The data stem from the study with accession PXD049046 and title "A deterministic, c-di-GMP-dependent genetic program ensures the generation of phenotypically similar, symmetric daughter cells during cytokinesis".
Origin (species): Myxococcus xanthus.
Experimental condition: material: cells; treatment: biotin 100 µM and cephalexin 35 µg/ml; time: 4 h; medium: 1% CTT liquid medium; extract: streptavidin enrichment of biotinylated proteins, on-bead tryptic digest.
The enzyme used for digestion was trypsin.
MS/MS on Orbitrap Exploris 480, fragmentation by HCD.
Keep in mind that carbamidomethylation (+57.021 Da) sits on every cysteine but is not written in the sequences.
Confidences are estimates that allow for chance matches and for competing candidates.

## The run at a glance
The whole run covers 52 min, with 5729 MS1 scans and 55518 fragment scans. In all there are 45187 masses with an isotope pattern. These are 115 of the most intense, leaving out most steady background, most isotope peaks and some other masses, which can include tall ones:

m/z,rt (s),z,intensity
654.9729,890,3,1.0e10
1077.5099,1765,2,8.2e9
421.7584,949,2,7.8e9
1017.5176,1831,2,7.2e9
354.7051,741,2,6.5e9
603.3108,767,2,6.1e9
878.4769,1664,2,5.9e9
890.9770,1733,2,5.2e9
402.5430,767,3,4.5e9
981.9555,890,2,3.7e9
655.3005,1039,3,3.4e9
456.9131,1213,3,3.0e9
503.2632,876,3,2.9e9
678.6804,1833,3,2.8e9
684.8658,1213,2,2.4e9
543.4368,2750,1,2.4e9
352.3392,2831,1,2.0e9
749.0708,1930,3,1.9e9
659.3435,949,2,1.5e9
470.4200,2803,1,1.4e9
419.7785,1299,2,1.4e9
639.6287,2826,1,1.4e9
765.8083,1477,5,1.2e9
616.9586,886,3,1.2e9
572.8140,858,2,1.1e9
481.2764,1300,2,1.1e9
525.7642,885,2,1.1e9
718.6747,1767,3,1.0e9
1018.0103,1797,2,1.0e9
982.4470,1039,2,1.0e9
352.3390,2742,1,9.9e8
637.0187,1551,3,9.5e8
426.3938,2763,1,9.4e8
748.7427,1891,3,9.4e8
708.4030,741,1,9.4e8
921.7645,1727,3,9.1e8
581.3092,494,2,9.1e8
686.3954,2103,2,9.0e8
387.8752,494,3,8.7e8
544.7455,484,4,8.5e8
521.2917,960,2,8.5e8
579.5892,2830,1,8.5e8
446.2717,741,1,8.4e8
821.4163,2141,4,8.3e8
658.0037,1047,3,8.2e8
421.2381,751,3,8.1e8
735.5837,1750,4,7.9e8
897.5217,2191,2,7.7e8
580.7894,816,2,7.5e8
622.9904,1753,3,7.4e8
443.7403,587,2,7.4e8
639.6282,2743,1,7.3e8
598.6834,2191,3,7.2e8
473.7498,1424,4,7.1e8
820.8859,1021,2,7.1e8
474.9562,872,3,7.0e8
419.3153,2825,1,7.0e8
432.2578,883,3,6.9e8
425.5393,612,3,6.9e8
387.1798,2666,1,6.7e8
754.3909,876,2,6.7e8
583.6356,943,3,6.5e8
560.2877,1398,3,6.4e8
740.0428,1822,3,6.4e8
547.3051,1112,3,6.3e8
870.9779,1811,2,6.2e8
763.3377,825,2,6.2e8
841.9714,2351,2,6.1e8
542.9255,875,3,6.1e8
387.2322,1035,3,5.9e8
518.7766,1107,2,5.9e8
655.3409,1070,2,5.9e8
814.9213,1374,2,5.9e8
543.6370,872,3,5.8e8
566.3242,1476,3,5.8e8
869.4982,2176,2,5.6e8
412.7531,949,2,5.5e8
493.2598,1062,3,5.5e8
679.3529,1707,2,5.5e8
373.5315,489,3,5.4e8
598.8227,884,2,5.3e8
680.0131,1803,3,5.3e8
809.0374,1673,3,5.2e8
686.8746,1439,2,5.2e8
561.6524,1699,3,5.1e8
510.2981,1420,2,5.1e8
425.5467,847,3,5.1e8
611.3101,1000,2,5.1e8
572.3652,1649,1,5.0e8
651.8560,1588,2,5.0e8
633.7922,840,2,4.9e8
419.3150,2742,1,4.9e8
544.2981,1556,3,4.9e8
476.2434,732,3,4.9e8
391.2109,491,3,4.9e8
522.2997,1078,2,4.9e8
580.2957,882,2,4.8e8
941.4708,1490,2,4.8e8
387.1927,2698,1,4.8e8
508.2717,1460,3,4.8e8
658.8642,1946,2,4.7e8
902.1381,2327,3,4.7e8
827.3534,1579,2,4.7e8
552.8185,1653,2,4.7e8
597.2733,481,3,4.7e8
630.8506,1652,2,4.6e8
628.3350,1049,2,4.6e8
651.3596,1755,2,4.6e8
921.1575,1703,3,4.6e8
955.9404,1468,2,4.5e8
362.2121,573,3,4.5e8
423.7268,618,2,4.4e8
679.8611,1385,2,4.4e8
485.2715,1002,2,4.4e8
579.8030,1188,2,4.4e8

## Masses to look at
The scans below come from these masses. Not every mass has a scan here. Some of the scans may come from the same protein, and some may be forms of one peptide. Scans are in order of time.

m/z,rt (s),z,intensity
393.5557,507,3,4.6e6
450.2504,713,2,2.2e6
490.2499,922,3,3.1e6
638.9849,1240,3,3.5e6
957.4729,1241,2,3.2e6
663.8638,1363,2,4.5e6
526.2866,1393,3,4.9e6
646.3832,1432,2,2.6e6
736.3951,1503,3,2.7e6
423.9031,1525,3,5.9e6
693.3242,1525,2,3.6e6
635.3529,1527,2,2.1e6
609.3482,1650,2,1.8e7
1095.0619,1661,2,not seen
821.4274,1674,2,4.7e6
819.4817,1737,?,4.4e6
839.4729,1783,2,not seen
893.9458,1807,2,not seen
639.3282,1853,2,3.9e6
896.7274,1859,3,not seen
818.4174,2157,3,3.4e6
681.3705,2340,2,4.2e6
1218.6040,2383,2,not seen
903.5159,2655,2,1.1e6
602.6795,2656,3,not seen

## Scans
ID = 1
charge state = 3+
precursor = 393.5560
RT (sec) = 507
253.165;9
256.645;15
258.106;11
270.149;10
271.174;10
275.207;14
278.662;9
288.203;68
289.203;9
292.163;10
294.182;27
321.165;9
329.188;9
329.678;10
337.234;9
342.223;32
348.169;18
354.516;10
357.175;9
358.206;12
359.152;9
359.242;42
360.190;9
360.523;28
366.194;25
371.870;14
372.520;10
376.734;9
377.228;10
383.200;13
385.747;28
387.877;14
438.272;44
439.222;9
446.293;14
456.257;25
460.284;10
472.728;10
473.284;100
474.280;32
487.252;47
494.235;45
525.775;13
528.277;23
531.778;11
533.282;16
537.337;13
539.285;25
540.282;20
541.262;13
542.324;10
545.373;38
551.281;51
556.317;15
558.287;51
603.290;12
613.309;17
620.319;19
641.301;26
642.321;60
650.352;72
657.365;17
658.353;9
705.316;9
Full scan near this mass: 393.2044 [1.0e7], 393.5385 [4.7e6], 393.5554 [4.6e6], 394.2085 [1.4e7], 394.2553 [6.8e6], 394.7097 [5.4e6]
Peaks accounted for:
m/z 253.17: b2-NH3
m/z 275.21: y2
m/z 387.88: prec-NH3^3+
m/z 438.27: y3
m/z 528.28: b4
m/z 533.28: y8^2+
m/z 537.34: y4
m/z 642.32: b5
Ranked matches:
  IREENVYKK (prob. 90%)
Another precursor seems to contribute: KTQEAM(ox)NAIR [z=3] - y2 288.20, b3 358.21, y3 359.24, y4 473.28, b4 487.25, b5 558.29, y5 620.32

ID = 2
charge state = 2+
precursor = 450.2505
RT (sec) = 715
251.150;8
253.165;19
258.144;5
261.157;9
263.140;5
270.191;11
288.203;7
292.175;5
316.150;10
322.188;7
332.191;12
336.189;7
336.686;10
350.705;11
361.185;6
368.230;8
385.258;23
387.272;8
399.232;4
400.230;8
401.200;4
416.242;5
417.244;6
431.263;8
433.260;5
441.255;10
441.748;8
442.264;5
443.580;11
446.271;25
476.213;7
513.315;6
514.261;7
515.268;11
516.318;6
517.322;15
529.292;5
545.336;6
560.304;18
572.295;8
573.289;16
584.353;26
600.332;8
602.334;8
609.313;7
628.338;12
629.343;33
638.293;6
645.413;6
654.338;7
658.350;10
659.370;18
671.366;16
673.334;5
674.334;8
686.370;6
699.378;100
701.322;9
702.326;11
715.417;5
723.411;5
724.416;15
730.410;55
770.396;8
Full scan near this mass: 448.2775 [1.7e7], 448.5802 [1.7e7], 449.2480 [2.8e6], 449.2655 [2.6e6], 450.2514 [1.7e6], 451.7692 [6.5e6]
Peaks accounted for:
m/z 270.19: y2-H2O
m/z 288.20: y2
m/z 316.15: b3
m/z 368.23: y3-NH3
m/z 385.26: y3
m/z 513.32: y4
m/z 584.35: y5
m/z 699.38: y6
Ranked matches:
  SIDAQPIR (prob. 99%)
Another precursor seems to contribute: AVAVEVAGGK [z=2] - y3 261.16, y4 332.19, y5 431.26, y6 560.30, y7 659.37, y8 730.41

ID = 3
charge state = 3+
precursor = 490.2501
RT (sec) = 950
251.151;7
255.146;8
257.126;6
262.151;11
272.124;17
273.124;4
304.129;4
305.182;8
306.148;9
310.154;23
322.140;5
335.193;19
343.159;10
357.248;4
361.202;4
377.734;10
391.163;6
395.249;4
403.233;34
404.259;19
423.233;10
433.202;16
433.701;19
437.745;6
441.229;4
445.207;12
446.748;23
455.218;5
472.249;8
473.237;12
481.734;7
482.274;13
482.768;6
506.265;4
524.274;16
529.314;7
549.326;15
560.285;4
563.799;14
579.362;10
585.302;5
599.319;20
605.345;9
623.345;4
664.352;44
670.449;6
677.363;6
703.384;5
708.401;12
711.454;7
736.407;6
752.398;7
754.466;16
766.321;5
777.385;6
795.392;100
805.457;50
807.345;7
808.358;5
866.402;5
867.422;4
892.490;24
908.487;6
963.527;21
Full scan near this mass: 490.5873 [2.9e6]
Peaks accounted for:
m/z 272.12: b3
m/z 304.13: internal-YAS-H2O
m/z 306.15: internal-AYA
m/z 322.14: internal-YAS
m/z 343.16: b4
m/z 403.23: y6^2+
m/z 437.75: y7-H2O^2+
m/z 446.75: y7^2+
m/z 563.80: y9^2+
m/z 579.36: y4
m/z 599.32: y10^2+
m/z 708.40: y5
m/z 805.46: y6
m/z 892.49: y7
m/z 963.53: y8
Ranked matches:
  GDVAYASPEYLRK (prob. 99%)

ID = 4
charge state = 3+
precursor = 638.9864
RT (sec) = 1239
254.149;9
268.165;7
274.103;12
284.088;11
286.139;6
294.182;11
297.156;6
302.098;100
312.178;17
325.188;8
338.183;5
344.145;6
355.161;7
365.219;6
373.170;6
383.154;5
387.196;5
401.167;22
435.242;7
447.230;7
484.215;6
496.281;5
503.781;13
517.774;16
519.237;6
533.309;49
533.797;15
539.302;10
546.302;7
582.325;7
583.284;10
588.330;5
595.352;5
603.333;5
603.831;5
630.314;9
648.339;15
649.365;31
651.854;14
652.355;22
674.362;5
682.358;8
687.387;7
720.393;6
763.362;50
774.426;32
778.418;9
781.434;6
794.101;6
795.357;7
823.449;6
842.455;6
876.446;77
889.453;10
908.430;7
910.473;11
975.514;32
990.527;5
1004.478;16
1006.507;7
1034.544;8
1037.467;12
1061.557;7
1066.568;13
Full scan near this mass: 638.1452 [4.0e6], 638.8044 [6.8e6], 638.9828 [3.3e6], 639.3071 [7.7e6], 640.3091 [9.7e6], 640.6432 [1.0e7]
Peaks accounted for:
m/z 447.23: y4
m/z 546.30: y5
m/z 583.28: b6-H2O
m/z 674.36: y6
m/z 842.46: y8
Ranked matches:
  LFGDAPSPTADPAQVASNR as its M+1 isotope (prob. 60%)

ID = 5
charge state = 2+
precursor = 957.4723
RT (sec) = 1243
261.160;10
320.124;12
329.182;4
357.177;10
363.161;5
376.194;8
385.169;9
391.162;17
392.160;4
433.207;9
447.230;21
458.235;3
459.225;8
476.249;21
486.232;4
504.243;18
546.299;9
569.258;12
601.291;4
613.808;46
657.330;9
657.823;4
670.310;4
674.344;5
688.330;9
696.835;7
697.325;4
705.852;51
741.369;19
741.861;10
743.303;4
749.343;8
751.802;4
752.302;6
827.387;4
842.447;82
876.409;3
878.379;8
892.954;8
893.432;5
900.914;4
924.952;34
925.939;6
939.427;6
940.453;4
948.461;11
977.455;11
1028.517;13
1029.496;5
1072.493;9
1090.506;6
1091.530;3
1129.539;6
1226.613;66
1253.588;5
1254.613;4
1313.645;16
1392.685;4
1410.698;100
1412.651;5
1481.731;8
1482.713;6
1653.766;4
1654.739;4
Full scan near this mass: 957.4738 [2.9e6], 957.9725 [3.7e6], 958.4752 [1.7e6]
Peaks accounted for:
m/z 261.16: b2
m/z 320.12: internal-FGD
m/z 357.18: internal-SPTA
m/z 376.19: y3
m/z 385.17: internal-PTAD
m/z 391.16: internal-FGDA
m/z 433.21: b4
m/z 447.23: y4
m/z 476.25: a5
m/z 486.23: b5-H2O
m/z 504.24: b5
m/z 546.30: y5
m/z 569.26: internal-PSPTAD
m/z 601.29: b6
m/z 613.81: y12^2+
m/z 657.33: y13^2+
m/z 670.31: b7-H2O
m/z 688.33: b7
m/z 705.85: y14^2+
m/z 741.37: y15^2+
m/z 827.39: y17^2+
m/z 842.45: y8
m/z 940.45: y9-NH3
m/z 948.46: prec-H2O^2+
m/z 1028.52: y10
m/z 1072.49: b11
m/z 1226.61: y12
m/z 1313.65: y13
m/z 1392.69: y14-H2O
m/z 1410.70: y14
m/z 1481.73: y15
m/z 1653.77: y17
Ranked matches:
  LFGDAPSPTADPAQVASNR (prob. 99%)

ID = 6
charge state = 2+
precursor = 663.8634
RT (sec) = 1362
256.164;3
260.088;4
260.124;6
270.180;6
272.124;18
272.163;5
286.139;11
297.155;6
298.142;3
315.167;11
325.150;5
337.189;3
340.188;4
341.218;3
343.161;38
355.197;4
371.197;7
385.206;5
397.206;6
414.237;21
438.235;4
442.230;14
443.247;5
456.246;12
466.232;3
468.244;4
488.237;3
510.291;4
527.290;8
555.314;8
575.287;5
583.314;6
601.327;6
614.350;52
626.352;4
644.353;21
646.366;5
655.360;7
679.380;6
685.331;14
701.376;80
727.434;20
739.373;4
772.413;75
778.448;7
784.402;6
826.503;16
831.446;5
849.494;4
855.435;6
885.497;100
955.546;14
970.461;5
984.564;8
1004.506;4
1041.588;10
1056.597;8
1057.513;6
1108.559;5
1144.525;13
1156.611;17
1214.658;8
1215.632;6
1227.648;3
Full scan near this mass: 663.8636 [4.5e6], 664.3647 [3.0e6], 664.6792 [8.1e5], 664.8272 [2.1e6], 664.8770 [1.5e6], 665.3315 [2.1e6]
Peaks accounted for:
m/z 270.18: internal-GVL
m/z 272.12: internal-DGV
m/z 286.14: b3
m/z 315.17: a4
m/z 325.15: b4-H2O
m/z 341.22: internal-GVLA
m/z 343.16: b4
m/z 385.21: internal-DGVL
m/z 414.24: a5
m/z 442.23: b5
m/z 555.31: b6
m/z 626.35: b7
m/z 644.35: y5
m/z 701.38: y6
m/z 772.41: y7
m/z 885.50: y8
m/z 984.56: y9
m/z 1041.59: y10
m/z 1156.61: y11
m/z 1227.65: y12
Ranked matches:
  VADGVLAGPCLVR (prob. 99%)

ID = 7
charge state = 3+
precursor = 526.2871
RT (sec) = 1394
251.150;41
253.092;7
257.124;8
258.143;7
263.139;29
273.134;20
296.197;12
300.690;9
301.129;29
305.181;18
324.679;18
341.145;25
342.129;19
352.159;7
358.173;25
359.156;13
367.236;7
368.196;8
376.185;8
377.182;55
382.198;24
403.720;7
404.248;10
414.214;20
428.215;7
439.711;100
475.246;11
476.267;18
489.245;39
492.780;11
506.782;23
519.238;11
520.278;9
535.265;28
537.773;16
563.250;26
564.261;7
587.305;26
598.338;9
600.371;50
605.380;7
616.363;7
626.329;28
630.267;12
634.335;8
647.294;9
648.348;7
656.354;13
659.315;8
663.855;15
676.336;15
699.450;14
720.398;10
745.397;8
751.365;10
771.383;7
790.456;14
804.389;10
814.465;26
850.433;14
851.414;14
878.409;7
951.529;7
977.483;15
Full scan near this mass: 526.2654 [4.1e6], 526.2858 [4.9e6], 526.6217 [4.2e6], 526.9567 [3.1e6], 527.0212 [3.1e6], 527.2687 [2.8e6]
Peaks accounted for:
m/z 251.15: b2
m/z 253.09: internal-HD
m/z 258.14: internal-VAS
m/z 296.20: internal-VPV
m/z 300.69: y6^2+
m/z 305.18: y3
m/z 352.16: internal-VHD
m/z 367.24: internal-PVVA
m/z 376.19: internal-FEV
m/z 382.20: b6^2+
m/z 404.25: y4
m/z 439.71: b7^2+
m/z 476.27: y9^2+
m/z 489.25: b8^2+
m/z 520.28: prec-H2O^3+
m/z 537.77: b9^2+
m/z 587.31: b10^2+
m/z 598.34: a5
m/z 600.37: y6
m/z 626.33: b5
m/z 663.86: y12^2+
m/z 720.40: y13^2+
m/z 814.47: y8
m/z 878.41: b7
m/z 951.53: y9
m/z 977.48: b8
Ranked matches:
  HLFEVHDVPVVASK (prob. 99%)

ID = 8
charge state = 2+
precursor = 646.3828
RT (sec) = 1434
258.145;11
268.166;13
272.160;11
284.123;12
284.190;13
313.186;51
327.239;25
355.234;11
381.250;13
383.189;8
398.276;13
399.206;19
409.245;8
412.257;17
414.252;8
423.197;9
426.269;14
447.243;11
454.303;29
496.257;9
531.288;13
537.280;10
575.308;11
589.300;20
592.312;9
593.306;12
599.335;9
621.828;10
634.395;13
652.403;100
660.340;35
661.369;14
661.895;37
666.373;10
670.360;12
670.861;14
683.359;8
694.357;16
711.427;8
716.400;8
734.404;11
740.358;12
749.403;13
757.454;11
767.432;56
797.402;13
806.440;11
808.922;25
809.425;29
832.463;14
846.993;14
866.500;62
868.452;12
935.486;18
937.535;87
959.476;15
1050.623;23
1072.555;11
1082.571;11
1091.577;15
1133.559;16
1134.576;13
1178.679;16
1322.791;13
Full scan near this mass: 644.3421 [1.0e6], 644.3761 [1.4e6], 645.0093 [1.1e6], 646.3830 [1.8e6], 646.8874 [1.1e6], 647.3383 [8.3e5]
Peaks accounted for:
m/z 313.19: internal-GALA
m/z 327.24: a4
m/z 355.23: b4
m/z 398.28: a5
m/z 409.25: internal-PTPL
m/z 426.27: b5
m/z 454.30: y4
m/z 634.40: y6-H2O
m/z 652.40: y6
m/z 767.43: y7
m/z 866.50: y8
m/z 937.54: y9
m/z 1050.62: y10
m/z 1178.68: y12
Ranked matches:
  LGALAVDPTPLPK (prob. 99%)

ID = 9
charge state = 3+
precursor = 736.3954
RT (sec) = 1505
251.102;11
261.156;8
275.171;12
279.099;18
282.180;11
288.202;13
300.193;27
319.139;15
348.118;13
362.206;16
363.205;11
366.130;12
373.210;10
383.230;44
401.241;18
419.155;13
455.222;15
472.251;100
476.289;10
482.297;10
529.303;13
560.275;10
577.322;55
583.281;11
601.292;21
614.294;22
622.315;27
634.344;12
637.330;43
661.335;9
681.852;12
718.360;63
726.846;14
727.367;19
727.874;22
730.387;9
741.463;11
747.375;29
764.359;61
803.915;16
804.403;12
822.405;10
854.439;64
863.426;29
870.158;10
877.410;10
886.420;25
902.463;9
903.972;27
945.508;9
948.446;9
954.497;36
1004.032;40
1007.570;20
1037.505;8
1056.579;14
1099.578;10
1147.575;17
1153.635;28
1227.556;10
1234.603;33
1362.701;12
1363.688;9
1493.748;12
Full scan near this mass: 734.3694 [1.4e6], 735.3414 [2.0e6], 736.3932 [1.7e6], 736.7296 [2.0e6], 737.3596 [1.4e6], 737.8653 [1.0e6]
Peaks accounted for:
m/z 261.16: y2
m/z 282.18: b3-H2O
m/z 300.19: b3
m/z 383.23: b4-H2O
m/z 401.24: b4
m/z 455.22: y4-NH3
m/z 472.25: y4
m/z 482.30: b5-H2O
m/z 583.28: y5-H2O
m/z 601.29: y5
m/z 681.85: y12^2+
m/z 730.39: prec-H2O^3+
m/z 747.38: y13^2+
m/z 764.36: y6
m/z 803.92: y14^2+
m/z 854.44: y15^2+
m/z 863.43: y7
m/z 903.97: y16^2+
m/z 954.50: y17^2+
m/z 1004.03: y18^2+
m/z 1147.58: y10
m/z 1234.60: y11
m/z 1362.70: y12
m/z 1493.75: y13
Ranked matches:
  TVVTVTIMKSGNLVYEPNNK (prob. 99%)

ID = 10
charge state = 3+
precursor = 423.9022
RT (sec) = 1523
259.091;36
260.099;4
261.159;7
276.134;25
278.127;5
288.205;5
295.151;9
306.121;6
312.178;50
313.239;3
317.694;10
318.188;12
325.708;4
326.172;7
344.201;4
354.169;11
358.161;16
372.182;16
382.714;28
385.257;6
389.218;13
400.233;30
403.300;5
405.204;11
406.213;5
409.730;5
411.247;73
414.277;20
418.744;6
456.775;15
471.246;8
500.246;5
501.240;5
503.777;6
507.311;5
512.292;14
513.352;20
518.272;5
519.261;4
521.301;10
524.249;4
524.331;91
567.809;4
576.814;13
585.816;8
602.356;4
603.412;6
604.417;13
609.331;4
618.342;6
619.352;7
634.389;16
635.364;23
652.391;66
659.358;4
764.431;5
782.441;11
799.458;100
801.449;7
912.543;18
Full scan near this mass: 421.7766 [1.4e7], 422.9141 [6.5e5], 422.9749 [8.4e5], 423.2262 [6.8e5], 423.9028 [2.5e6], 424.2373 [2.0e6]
Peaks accounted for:
m/z 259.09: internal-EE
m/z 261.16: internal-IF
m/z 276.13: internal-FQ
m/z 295.15: y2-NH3
m/z 312.18: y2
m/z 318.19: y5-NH3^2+
m/z 358.16: b3
m/z 389.22: internal-IFQ
m/z 400.23: y6^2+
m/z 411.25: y3
m/z 456.78: y7^2+
m/z 471.25: b4
m/z 512.29: y8-H2O^2+
m/z 521.30: y8^2+
m/z 524.33: y4
m/z 576.81: y9-H2O^2+
m/z 585.82: y9^2+
m/z 635.36: y5-NH3
m/z 652.39: y5
m/z 799.46: y6
m/z 912.54: y7
Ranked matches:
  VEEIFQLVHR (prob. 99%)

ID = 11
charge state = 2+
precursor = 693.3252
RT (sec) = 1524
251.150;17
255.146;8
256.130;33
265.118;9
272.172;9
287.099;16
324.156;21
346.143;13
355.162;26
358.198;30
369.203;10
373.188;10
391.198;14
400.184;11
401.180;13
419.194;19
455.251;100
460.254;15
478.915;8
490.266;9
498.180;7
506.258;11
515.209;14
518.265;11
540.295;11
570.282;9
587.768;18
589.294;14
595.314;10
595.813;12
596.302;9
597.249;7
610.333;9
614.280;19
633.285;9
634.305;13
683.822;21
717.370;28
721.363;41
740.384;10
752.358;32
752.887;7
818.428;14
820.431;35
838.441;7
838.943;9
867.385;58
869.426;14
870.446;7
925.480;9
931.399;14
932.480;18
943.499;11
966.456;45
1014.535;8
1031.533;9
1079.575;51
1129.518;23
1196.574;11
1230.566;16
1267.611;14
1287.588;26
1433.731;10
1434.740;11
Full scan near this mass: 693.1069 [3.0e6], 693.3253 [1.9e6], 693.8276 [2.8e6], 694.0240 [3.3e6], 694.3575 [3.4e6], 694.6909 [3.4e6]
Peaks accounted for:
m/z 287.10: b3
m/z 324.16: internal-PPE
m/z 358.20: y3
m/z 400.18: b4
m/z 455.25: y4
m/z 498.18: b5-NH3
m/z 515.21: b5
m/z 570.28: y5
m/z 597.25: b6-NH3
m/z 614.28: b6
m/z 931.40: b9
m/z 1196.57: y11-NH3
Ranked matches:
  N(deam)GNLDVTTDPPEL (prob. 55%)
  NGN(deam)LDVTTDPPEL (prob. 40%)
Same sequence; the site is what is uncertain.

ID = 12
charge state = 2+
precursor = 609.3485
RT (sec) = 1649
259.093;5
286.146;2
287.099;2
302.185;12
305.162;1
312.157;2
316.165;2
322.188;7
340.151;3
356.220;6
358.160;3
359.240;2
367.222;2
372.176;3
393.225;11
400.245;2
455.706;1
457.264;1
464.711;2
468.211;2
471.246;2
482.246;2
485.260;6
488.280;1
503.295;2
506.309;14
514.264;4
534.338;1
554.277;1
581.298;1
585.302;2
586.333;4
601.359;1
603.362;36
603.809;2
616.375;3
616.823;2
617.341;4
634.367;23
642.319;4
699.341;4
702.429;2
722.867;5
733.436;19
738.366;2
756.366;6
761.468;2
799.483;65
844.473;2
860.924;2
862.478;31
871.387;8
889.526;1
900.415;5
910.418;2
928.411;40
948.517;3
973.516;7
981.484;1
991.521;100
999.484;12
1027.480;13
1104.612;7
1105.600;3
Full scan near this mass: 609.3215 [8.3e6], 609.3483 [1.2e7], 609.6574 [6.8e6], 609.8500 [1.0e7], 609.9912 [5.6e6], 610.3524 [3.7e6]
Peaks accounted for:
m/z 259.09: internal-EE
m/z 305.16: y2-NH3
m/z 322.19: y2
m/z 340.15: internal-EEV-H2O
m/z 356.22: b3
m/z 358.16: internal-EEV
m/z 367.22: y6^2+
m/z 372.18: internal-IEE
m/z 393.23: y3
m/z 457.26: a4
m/z 471.25: internal-IEEV
m/z 485.26: b4
m/z 506.31: y4
m/z 617.34: y5-NH3
m/z 634.37: y5
m/z 733.44: y6
m/z 844.47: y7-H2O
m/z 862.48: y7
m/z 973.52: y8-H2O
m/z 991.52: y8
m/z 1104.61: y9
Ranked matches:
  LIEEVQLAFR (prob. 99%)
Another precursor seems to contribute: ERLDAGGGNGVPVPFALR [z=3] - y3 359.24, b4 514.26, b5 585.30, y5 603.36, b6 642.32, b7 699.34, y6 702.43, b8 756.37, y7 799.48

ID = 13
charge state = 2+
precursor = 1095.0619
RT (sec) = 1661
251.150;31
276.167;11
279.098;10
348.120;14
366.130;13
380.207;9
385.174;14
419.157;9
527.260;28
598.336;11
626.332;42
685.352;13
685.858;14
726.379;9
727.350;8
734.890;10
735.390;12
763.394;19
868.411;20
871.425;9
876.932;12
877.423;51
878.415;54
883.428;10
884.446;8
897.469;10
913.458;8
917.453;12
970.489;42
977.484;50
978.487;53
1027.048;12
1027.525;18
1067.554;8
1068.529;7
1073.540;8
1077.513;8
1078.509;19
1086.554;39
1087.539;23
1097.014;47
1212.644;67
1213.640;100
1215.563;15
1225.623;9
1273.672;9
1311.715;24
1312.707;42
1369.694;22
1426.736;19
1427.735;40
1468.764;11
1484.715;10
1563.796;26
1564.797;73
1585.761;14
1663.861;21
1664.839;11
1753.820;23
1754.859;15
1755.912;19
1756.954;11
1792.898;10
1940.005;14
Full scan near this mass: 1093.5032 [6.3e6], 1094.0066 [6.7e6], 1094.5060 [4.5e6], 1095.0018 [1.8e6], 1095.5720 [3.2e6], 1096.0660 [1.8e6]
Relative to scan 7, the neutral mass is about 612.27 Da heavier. Shared peaks include scan 7's b2, b5, b7 and b8. Moved by the same mass: scan 7's y3 to 917.45 (y6 here), y6 to 1212.64 (y9 here), y8 to 1426.74 (y11 here), y9 to 1563.80 (y12 here).
Peaks accounted for:
m/z 251.15: b2
m/z 276.17: y2
m/z 380.21: b3-H2O
m/z 527.26: b4
m/z 598.34: a5
m/z 626.33: b5
m/z 735.39: a6
m/z 763.39: b6
m/z 878.42: b7
m/z 884.45: b14-NH3^2+
m/z 917.45: y6
m/z 977.48: b8
m/z 978.49: b8 M+1
m/z 1086.55: prec-NH3^2+
m/z 1212.64: y9
m/z 1213.64: y9 M+1
m/z 1311.72: y10
m/z 1426.74: y11
m/z 1563.80: y12
Ranked matches:
  HLFEVHDVPVVASK(bio)ETR (prob. 80%)

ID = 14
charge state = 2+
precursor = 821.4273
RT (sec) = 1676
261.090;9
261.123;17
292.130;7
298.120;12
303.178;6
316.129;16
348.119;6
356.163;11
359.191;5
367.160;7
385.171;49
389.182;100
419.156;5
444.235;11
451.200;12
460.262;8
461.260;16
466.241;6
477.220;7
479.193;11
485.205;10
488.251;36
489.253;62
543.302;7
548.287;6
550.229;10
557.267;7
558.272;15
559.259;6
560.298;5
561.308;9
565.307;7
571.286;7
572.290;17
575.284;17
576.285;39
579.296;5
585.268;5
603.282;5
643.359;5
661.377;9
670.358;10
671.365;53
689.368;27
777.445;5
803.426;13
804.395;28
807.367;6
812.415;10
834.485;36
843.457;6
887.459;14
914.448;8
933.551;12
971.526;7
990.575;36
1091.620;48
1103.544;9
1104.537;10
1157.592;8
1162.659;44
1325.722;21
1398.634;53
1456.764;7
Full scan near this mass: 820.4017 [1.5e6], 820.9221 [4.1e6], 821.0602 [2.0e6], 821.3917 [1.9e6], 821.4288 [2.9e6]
Peaks accounted for:
m/z 292.13: internal-YGA
m/z 298.12: b3-H2O
m/z 303.18: y3
m/z 316.13: b3
m/z 451.20: a4
m/z 466.24: y4
m/z 479.19: b4
m/z 548.29: y5-NH3
m/z 550.23: b5
m/z 565.31: y5
m/z 807.37: b8
m/z 812.42: prec-NH3^2+
m/z 834.49: y8
m/z 933.55: y9
m/z 990.58: y10
m/z 1091.62: y11
m/z 1157.59: b12-H2O
m/z 1162.66: y12
m/z 1325.72: y13
m/z 1456.76: y14
Ranked matches:
  SPMYATGVGLVVYGAR as its M+1 isotope (prob. 99%)

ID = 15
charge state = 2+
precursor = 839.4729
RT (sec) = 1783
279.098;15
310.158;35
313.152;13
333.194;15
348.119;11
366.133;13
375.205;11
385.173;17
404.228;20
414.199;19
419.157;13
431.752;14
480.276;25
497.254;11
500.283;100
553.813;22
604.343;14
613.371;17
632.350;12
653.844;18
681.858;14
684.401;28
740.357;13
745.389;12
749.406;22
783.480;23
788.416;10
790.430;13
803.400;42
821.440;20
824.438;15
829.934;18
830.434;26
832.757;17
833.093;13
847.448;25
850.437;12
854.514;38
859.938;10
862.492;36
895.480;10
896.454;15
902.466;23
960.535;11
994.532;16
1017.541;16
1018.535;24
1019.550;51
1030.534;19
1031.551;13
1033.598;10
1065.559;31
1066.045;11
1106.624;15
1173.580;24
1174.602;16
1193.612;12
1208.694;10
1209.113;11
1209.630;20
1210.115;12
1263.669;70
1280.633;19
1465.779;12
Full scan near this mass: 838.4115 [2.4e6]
Peaks accounted for:
m/z 497.25: internal-AAK(bio)
m/z 500.28: y4
m/z 613.37: y5
m/z 684.40: y6
m/z 783.48: y7
m/z 824.44: b6
m/z 854.51: y8
m/z 895.48: b7
m/z 994.53: b8
m/z 1065.56: b9
m/z 1208.69: y9
m/z 1465.78: y12
Ranked matches:
  VIDAAK(bio)AVAIPLDR (prob. 90%)

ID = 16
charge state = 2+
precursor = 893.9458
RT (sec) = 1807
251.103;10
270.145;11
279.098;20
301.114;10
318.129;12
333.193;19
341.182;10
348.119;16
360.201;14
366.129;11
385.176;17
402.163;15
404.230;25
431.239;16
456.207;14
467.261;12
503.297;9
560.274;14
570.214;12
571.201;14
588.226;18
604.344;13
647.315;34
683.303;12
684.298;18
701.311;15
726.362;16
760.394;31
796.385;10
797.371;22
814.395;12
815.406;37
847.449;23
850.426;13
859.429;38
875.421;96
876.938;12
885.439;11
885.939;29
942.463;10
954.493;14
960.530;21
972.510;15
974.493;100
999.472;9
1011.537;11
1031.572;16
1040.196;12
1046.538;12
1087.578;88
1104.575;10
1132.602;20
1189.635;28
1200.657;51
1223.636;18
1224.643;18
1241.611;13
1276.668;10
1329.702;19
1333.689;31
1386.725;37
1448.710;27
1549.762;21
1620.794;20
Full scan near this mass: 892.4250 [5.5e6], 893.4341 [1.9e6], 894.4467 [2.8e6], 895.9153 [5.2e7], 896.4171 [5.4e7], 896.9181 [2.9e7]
Peaks accounted for:
m/z 815.41: y7
m/z 859.43: b8
m/z 885.44: prec-NH3^2+
m/z 954.49: b9-H2O
m/z 972.51: b9
m/z 1011.54: y9-H2O
m/z 1223.64: y11
m/z 1224.64: y11 M+1
Ranked matches:
  FVTESPPTLPLQQMQA (prob. 60%)

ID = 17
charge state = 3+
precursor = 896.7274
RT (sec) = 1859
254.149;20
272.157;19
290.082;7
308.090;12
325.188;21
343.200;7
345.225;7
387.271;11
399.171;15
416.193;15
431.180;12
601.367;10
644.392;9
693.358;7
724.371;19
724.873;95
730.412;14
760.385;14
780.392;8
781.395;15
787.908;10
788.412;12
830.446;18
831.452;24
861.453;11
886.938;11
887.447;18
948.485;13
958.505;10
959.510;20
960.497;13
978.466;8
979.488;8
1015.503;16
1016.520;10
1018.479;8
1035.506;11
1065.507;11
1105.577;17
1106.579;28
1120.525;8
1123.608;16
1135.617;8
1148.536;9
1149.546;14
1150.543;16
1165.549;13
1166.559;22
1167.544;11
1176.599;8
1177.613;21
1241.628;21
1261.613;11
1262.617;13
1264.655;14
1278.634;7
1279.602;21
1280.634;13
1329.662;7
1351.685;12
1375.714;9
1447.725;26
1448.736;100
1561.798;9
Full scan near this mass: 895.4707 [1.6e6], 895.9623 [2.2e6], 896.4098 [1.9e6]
Peaks accounted for:
m/z 387.27: y3
m/z 601.37: y5
m/z 730.41: y6
m/z 861.45: y7
m/z 948.49: y8
m/z 1018.48: y18^2+
m/z 1035.51: y9
m/z 1120.53: b11
m/z 1150.54: y10
m/z 1279.60: y11
Ranked matches:
  SSFTDDPGTLVCEEDSSMEDVLVR (prob. 90%)
Another precursor seems to contribute: LASAPSSAFQGEWLLGR [z=2] - b4 343.20, y3 345.23, y5 644.39, y9 1105.58

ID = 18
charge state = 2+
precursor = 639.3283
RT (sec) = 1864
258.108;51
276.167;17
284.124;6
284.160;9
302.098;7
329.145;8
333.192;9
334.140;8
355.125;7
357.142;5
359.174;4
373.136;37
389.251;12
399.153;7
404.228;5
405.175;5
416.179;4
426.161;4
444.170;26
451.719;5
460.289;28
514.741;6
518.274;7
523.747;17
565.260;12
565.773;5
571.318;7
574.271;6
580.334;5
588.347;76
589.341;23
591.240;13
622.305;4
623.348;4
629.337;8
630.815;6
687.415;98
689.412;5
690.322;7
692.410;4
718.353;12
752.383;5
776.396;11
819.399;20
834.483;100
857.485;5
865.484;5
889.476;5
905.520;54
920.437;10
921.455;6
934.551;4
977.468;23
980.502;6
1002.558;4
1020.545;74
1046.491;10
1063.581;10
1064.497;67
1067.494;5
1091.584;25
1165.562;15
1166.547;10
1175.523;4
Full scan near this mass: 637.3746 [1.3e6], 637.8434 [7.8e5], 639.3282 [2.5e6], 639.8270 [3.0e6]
Peaks accounted for:
m/z 258.11: b3
m/z 276.17: y2
m/z 329.15: internal-AADA
m/z 334.14: internal-DAF
m/z 355.13: b4-H2O
m/z 373.14: b4
m/z 389.25: y3
m/z 405.18: internal-ADAF
m/z 416.18: a5
m/z 426.16: b5-H2O
m/z 444.17: b5
m/z 460.29: y4
m/z 571.32: y5-NH3
m/z 588.35: y5
m/z 591.24: b6
m/z 630.82: prec-NH3^2+
m/z 687.42: y6
m/z 834.48: y7
m/z 905.52: y8
m/z 1020.55: y9
m/z 1091.58: y10
Ranked matches:
  DAADAFVQALTR (prob. 99%)

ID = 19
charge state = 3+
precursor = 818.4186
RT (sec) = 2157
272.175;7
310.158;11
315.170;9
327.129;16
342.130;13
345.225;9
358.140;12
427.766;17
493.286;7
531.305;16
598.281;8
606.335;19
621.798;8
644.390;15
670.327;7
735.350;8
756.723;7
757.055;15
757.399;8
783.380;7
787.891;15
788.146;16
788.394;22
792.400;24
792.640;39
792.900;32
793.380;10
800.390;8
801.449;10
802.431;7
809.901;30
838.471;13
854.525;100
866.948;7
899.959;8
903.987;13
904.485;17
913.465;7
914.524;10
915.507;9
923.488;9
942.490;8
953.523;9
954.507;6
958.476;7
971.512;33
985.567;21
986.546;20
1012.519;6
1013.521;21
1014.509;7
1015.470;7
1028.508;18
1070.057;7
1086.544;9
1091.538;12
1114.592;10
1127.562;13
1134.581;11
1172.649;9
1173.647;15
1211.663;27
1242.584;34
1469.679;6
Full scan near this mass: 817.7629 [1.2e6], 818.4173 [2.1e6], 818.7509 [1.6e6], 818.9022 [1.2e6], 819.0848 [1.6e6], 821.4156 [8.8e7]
Peaks accounted for:
m/z 342.13: internal-DPE
m/z 345.23: y3
m/z 427.77: y7^2+
m/z 493.29: y8^2+
m/z 531.31: y4
m/z 606.34: y10^2+
m/z 621.80: b11^2+
m/z 644.39: y5
m/z 670.33: b12^2+
m/z 800.39: b7
m/z 854.53: y7
m/z 913.47: b8
m/z 985.57: y8
m/z 1127.56: b10
m/z 1211.66: y10
m/z 1242.58: b11
Ranked matches:
  INGEEKELDVDPEMPLLWAVR (prob. 99%)

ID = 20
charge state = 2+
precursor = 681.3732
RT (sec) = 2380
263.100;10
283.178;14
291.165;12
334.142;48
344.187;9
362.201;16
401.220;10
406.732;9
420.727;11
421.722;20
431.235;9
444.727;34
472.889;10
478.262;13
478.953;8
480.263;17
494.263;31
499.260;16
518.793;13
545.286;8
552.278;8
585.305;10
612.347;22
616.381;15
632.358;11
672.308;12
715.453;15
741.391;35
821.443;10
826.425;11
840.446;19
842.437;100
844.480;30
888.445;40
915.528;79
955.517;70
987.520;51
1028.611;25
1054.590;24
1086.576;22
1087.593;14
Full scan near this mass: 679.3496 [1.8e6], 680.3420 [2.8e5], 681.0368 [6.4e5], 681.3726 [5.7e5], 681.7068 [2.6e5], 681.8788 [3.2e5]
Peaks accounted for:
m/z 334.14: b3
m/z 616.38: y5
m/z 715.45: y6
m/z 844.48: y7
m/z 915.53: y8
m/z 1028.61: y9
Ranked matches:
  ADFIAEVVWLAK (prob. 85%)
Another precursor seems to contribute: FPGKDTLEVVLTELHAGSK [z=3] - y3 291.17, y4 362.20, y5 499.26, y6 612.35, y7 741.39, y8 842.44, b8 888.45, y9 955.52, b9 987.52, y10 1054.59, b10 1086.58

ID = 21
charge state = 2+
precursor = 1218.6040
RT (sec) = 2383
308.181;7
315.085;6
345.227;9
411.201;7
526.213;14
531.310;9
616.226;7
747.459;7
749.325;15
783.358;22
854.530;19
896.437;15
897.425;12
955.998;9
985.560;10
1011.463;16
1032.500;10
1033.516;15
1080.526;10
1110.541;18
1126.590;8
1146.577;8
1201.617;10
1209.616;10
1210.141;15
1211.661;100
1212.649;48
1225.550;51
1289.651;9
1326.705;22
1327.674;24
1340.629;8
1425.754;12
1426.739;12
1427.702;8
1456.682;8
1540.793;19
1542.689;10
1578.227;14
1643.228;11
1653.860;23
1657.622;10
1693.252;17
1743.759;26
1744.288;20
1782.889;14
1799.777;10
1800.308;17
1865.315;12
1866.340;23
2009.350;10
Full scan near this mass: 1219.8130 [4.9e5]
Against scan 19, this peptide measures about 17.04 Da lighter. Recurring here: scan 19's y3, y4, y7, y8 and y10. Moved by the same mass: that scan's b7 to 783.36, b8 to 896.44, b10 to 1110.54, b11 to 1225.55.
Peaks accounted for:
m/z 345.23: y3
m/z 526.21: b5
m/z 531.31: y4
m/z 783.36: b7
m/z 854.53: y7
m/z 896.44: b8
m/z 956.00: y16^2+
m/z 985.56: y8
m/z 1011.46: b9
m/z 1110.54: b10
m/z 1209.62: prec-H2O^2+
m/z 1211.66: y10
m/z 1225.55: b11
m/z 1326.71: y11
m/z 1425.75: y12
m/z 1540.79: y13
m/z 1653.86: y14
m/z 1782.89: y15
Ranked matches:
  IN(-nh3)GEEKELDVDPEMPLLWAVR (prob. 70%)

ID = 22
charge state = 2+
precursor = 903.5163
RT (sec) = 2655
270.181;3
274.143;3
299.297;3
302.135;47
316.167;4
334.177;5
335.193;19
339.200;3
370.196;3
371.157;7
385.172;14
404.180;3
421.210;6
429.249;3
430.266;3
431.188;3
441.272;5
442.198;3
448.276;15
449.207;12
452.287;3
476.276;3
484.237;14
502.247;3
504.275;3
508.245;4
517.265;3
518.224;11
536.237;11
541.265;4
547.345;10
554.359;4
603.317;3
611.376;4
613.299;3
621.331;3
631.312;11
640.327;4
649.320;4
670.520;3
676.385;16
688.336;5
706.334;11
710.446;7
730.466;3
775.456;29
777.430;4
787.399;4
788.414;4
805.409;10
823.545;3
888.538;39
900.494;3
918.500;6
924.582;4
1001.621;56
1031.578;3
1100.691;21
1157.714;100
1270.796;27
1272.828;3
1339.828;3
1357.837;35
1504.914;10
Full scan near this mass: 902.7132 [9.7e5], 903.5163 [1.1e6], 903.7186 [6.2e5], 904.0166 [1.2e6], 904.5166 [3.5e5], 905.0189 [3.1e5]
Peaks accounted for:
m/z 270.18: internal-LGV
m/z 274.14: a3
m/z 302.14: b3
m/z 316.17: internal-VFS-H2O
m/z 334.18: internal-VFS
m/z 335.19: y3
m/z 421.21: a4
m/z 430.27: y4-H2O
m/z 431.19: b4-H2O
m/z 441.27: internal-LVEV
m/z 448.28: y4
m/z 449.21: b4
m/z 518.22: b5-H2O
m/z 536.24: b5
m/z 547.35: y5
m/z 631.31: b6-H2O
m/z 649.32: b6
m/z 676.39: y6
m/z 688.34: b7-H2O
m/z 706.33: b7
m/z 775.46: y7
m/z 787.40: b8-H2O
m/z 805.41: b8
m/z 888.54: y8
m/z 900.49: b9-H2O
m/z 918.50: b9
m/z 1001.62: y9
m/z 1031.58: b10
m/z 1100.69: y10
m/z 1157.71: y11
m/z 1270.80: y12
m/z 1339.83: y13-H2O
m/z 1357.84: y13
m/z 1504.91: y14
Ranked matches:
  SDVFSLGVLLVEVLTSK (prob. 99%)

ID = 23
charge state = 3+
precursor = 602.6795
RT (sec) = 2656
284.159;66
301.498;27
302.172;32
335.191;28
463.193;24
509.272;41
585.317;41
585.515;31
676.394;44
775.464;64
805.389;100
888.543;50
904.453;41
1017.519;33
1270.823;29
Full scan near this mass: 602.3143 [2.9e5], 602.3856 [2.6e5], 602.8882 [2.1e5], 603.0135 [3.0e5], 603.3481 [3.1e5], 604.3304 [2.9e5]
Same neutral mass as scan 22, at another charge and at about the same time. Shared peaks include scan 22's y3, y6, y7, y8 and y12.
Peaks accounted for:
m/z 302.17: internal-LTS
m/z 335.19: y3
m/z 676.39: y6
m/z 775.46: y7
m/z 888.54: y8
m/z 1270.82: y12
Ranked matches:
  SDVFSLGVLLVEVLTSK (prob. 90%)

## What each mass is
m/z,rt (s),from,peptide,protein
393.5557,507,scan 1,IREENVYKK,ftsA
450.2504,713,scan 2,SIDAQPIR,Aspartokinase (A0AAE6G0N0)
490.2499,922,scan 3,GDVAYASPEYLRK,Serine/threonine protein kinase (Q1DB36)
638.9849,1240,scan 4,LFGDAPSPTADPAQVASNR as its M+1 isotope (uncertain),"Tat (Twin-arginine translocation) pathway signal sequence domain protein (Q1D143), if the peptide is right"
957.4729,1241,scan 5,LFGDAPSPTADPAQVASNR,Tat (Twin-arginine translocation) pathway signal sequence domain protein (Q1D143)
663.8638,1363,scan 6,VADGVLAGPCLVR,Serine/threonine protein kinase (Q1DB36)
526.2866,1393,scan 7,HLFEVHDVPVVASK,Serine/threonine protein kinase (Q1DB36)
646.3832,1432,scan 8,LGALAVDPTPLPK,Tat (Twin-arginine translocation) pathway signal sequence domain protein (Q1D143)
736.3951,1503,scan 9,TVVTVTIMKSGNLVYEPNNK,Uncharacterized protein (Q1D2C1)
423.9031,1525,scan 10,VEEIFQLVHR,ftsA
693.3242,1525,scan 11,N(deam)GNLDVTTDPPEL (site uncertain),Uncharacterized protein (Q1D2C1)
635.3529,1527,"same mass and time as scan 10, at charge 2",VEEIFQLVHR,ftsA
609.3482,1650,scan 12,LIEEVQLAFR,Serine/threonine protein kinase (Q1DB36)
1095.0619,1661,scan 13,HLFEVHDVPVVASK(bio)ETR (uncertain),"Serine/threonine protein kinase (Q1DB36), if the peptide is right"
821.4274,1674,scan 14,SPMYATGVGLVVYGAR as its M+1 isotope,ftsA
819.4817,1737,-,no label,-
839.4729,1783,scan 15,VIDAAK(bio)AVAIPLDR,ftsA
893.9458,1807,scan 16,FVTESPPTLPLQQMQA (uncertain),"Serine/threonine protein kinase (Q1DB36), if the peptide is right"
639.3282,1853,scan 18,DAADAFVQALTR,NAD-dependent epimerase (A0AAE6KR44)
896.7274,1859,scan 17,SSFTDDPGTLVCEEDSSMEDVLVR,Aspartokinase (A0AAE6G0N0)
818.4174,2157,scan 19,INGEEKELDVDPEMPLLWAVR,(2Fe-2S)-binding protein (A0AAE6G7Q8)
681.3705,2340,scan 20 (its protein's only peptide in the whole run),ADFIAEVVWLAK,Twin-arginine translocation pathway signal protein (A0AAE6G341) (rests on one peptide)
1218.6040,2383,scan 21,IN(-nh3)GEEKELDVDPEMPLLWAVR (uncertain),"(2Fe-2S)-binding protein (A0AAE6G7Q8), if the peptide is right"
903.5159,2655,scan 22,SDVFSLGVLLVEVLTSK,Serine/threonine protein kinase (Q1DB36)
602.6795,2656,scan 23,SDVFSLGVLLVEVLTSK,Serine/threonine protein kinase (Q1DB36)

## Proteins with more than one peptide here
- Scans 1, 10, 14 and 15: 4 peptides of Cell division protein FtsA (ftsA, A0AAE6G4H3). These scans cover residues 111-124, 300-309, 365-380 and 389-397 of its 410 residues.
- Scans 2 and 17: 2 peptides of Aspartokinase (BHS09_17030, A0AAE6G0N0). These scans cover residues 115-122 and 230-253 of its 425 residues.
- Scans 3, 6, 7, 12, 22 and 23: 5 peptides of Serine/threonine protein kinase (MXAN_1892, Q1DB36). These scans cover residues 60-72, 86-95, 217-229 and 236-266 of its 390 residues. Scans 13 and 16 may belong here too.
- Scans 5 and 8: 2 peptides of Tat (Twin-arginine translocation) pathway signal sequence domain protein (MXAN_5487, Q1D143). These scans cover residues 187-205 and 248-260 of its 478 residues. Scan 4 may belong here too.
- Scans 9 and 11: 2 peptides of Uncharacterized protein (MXAN_5047, Q1D2C1). These scans cover residues 2-21 and 103-115 of its 115 residues.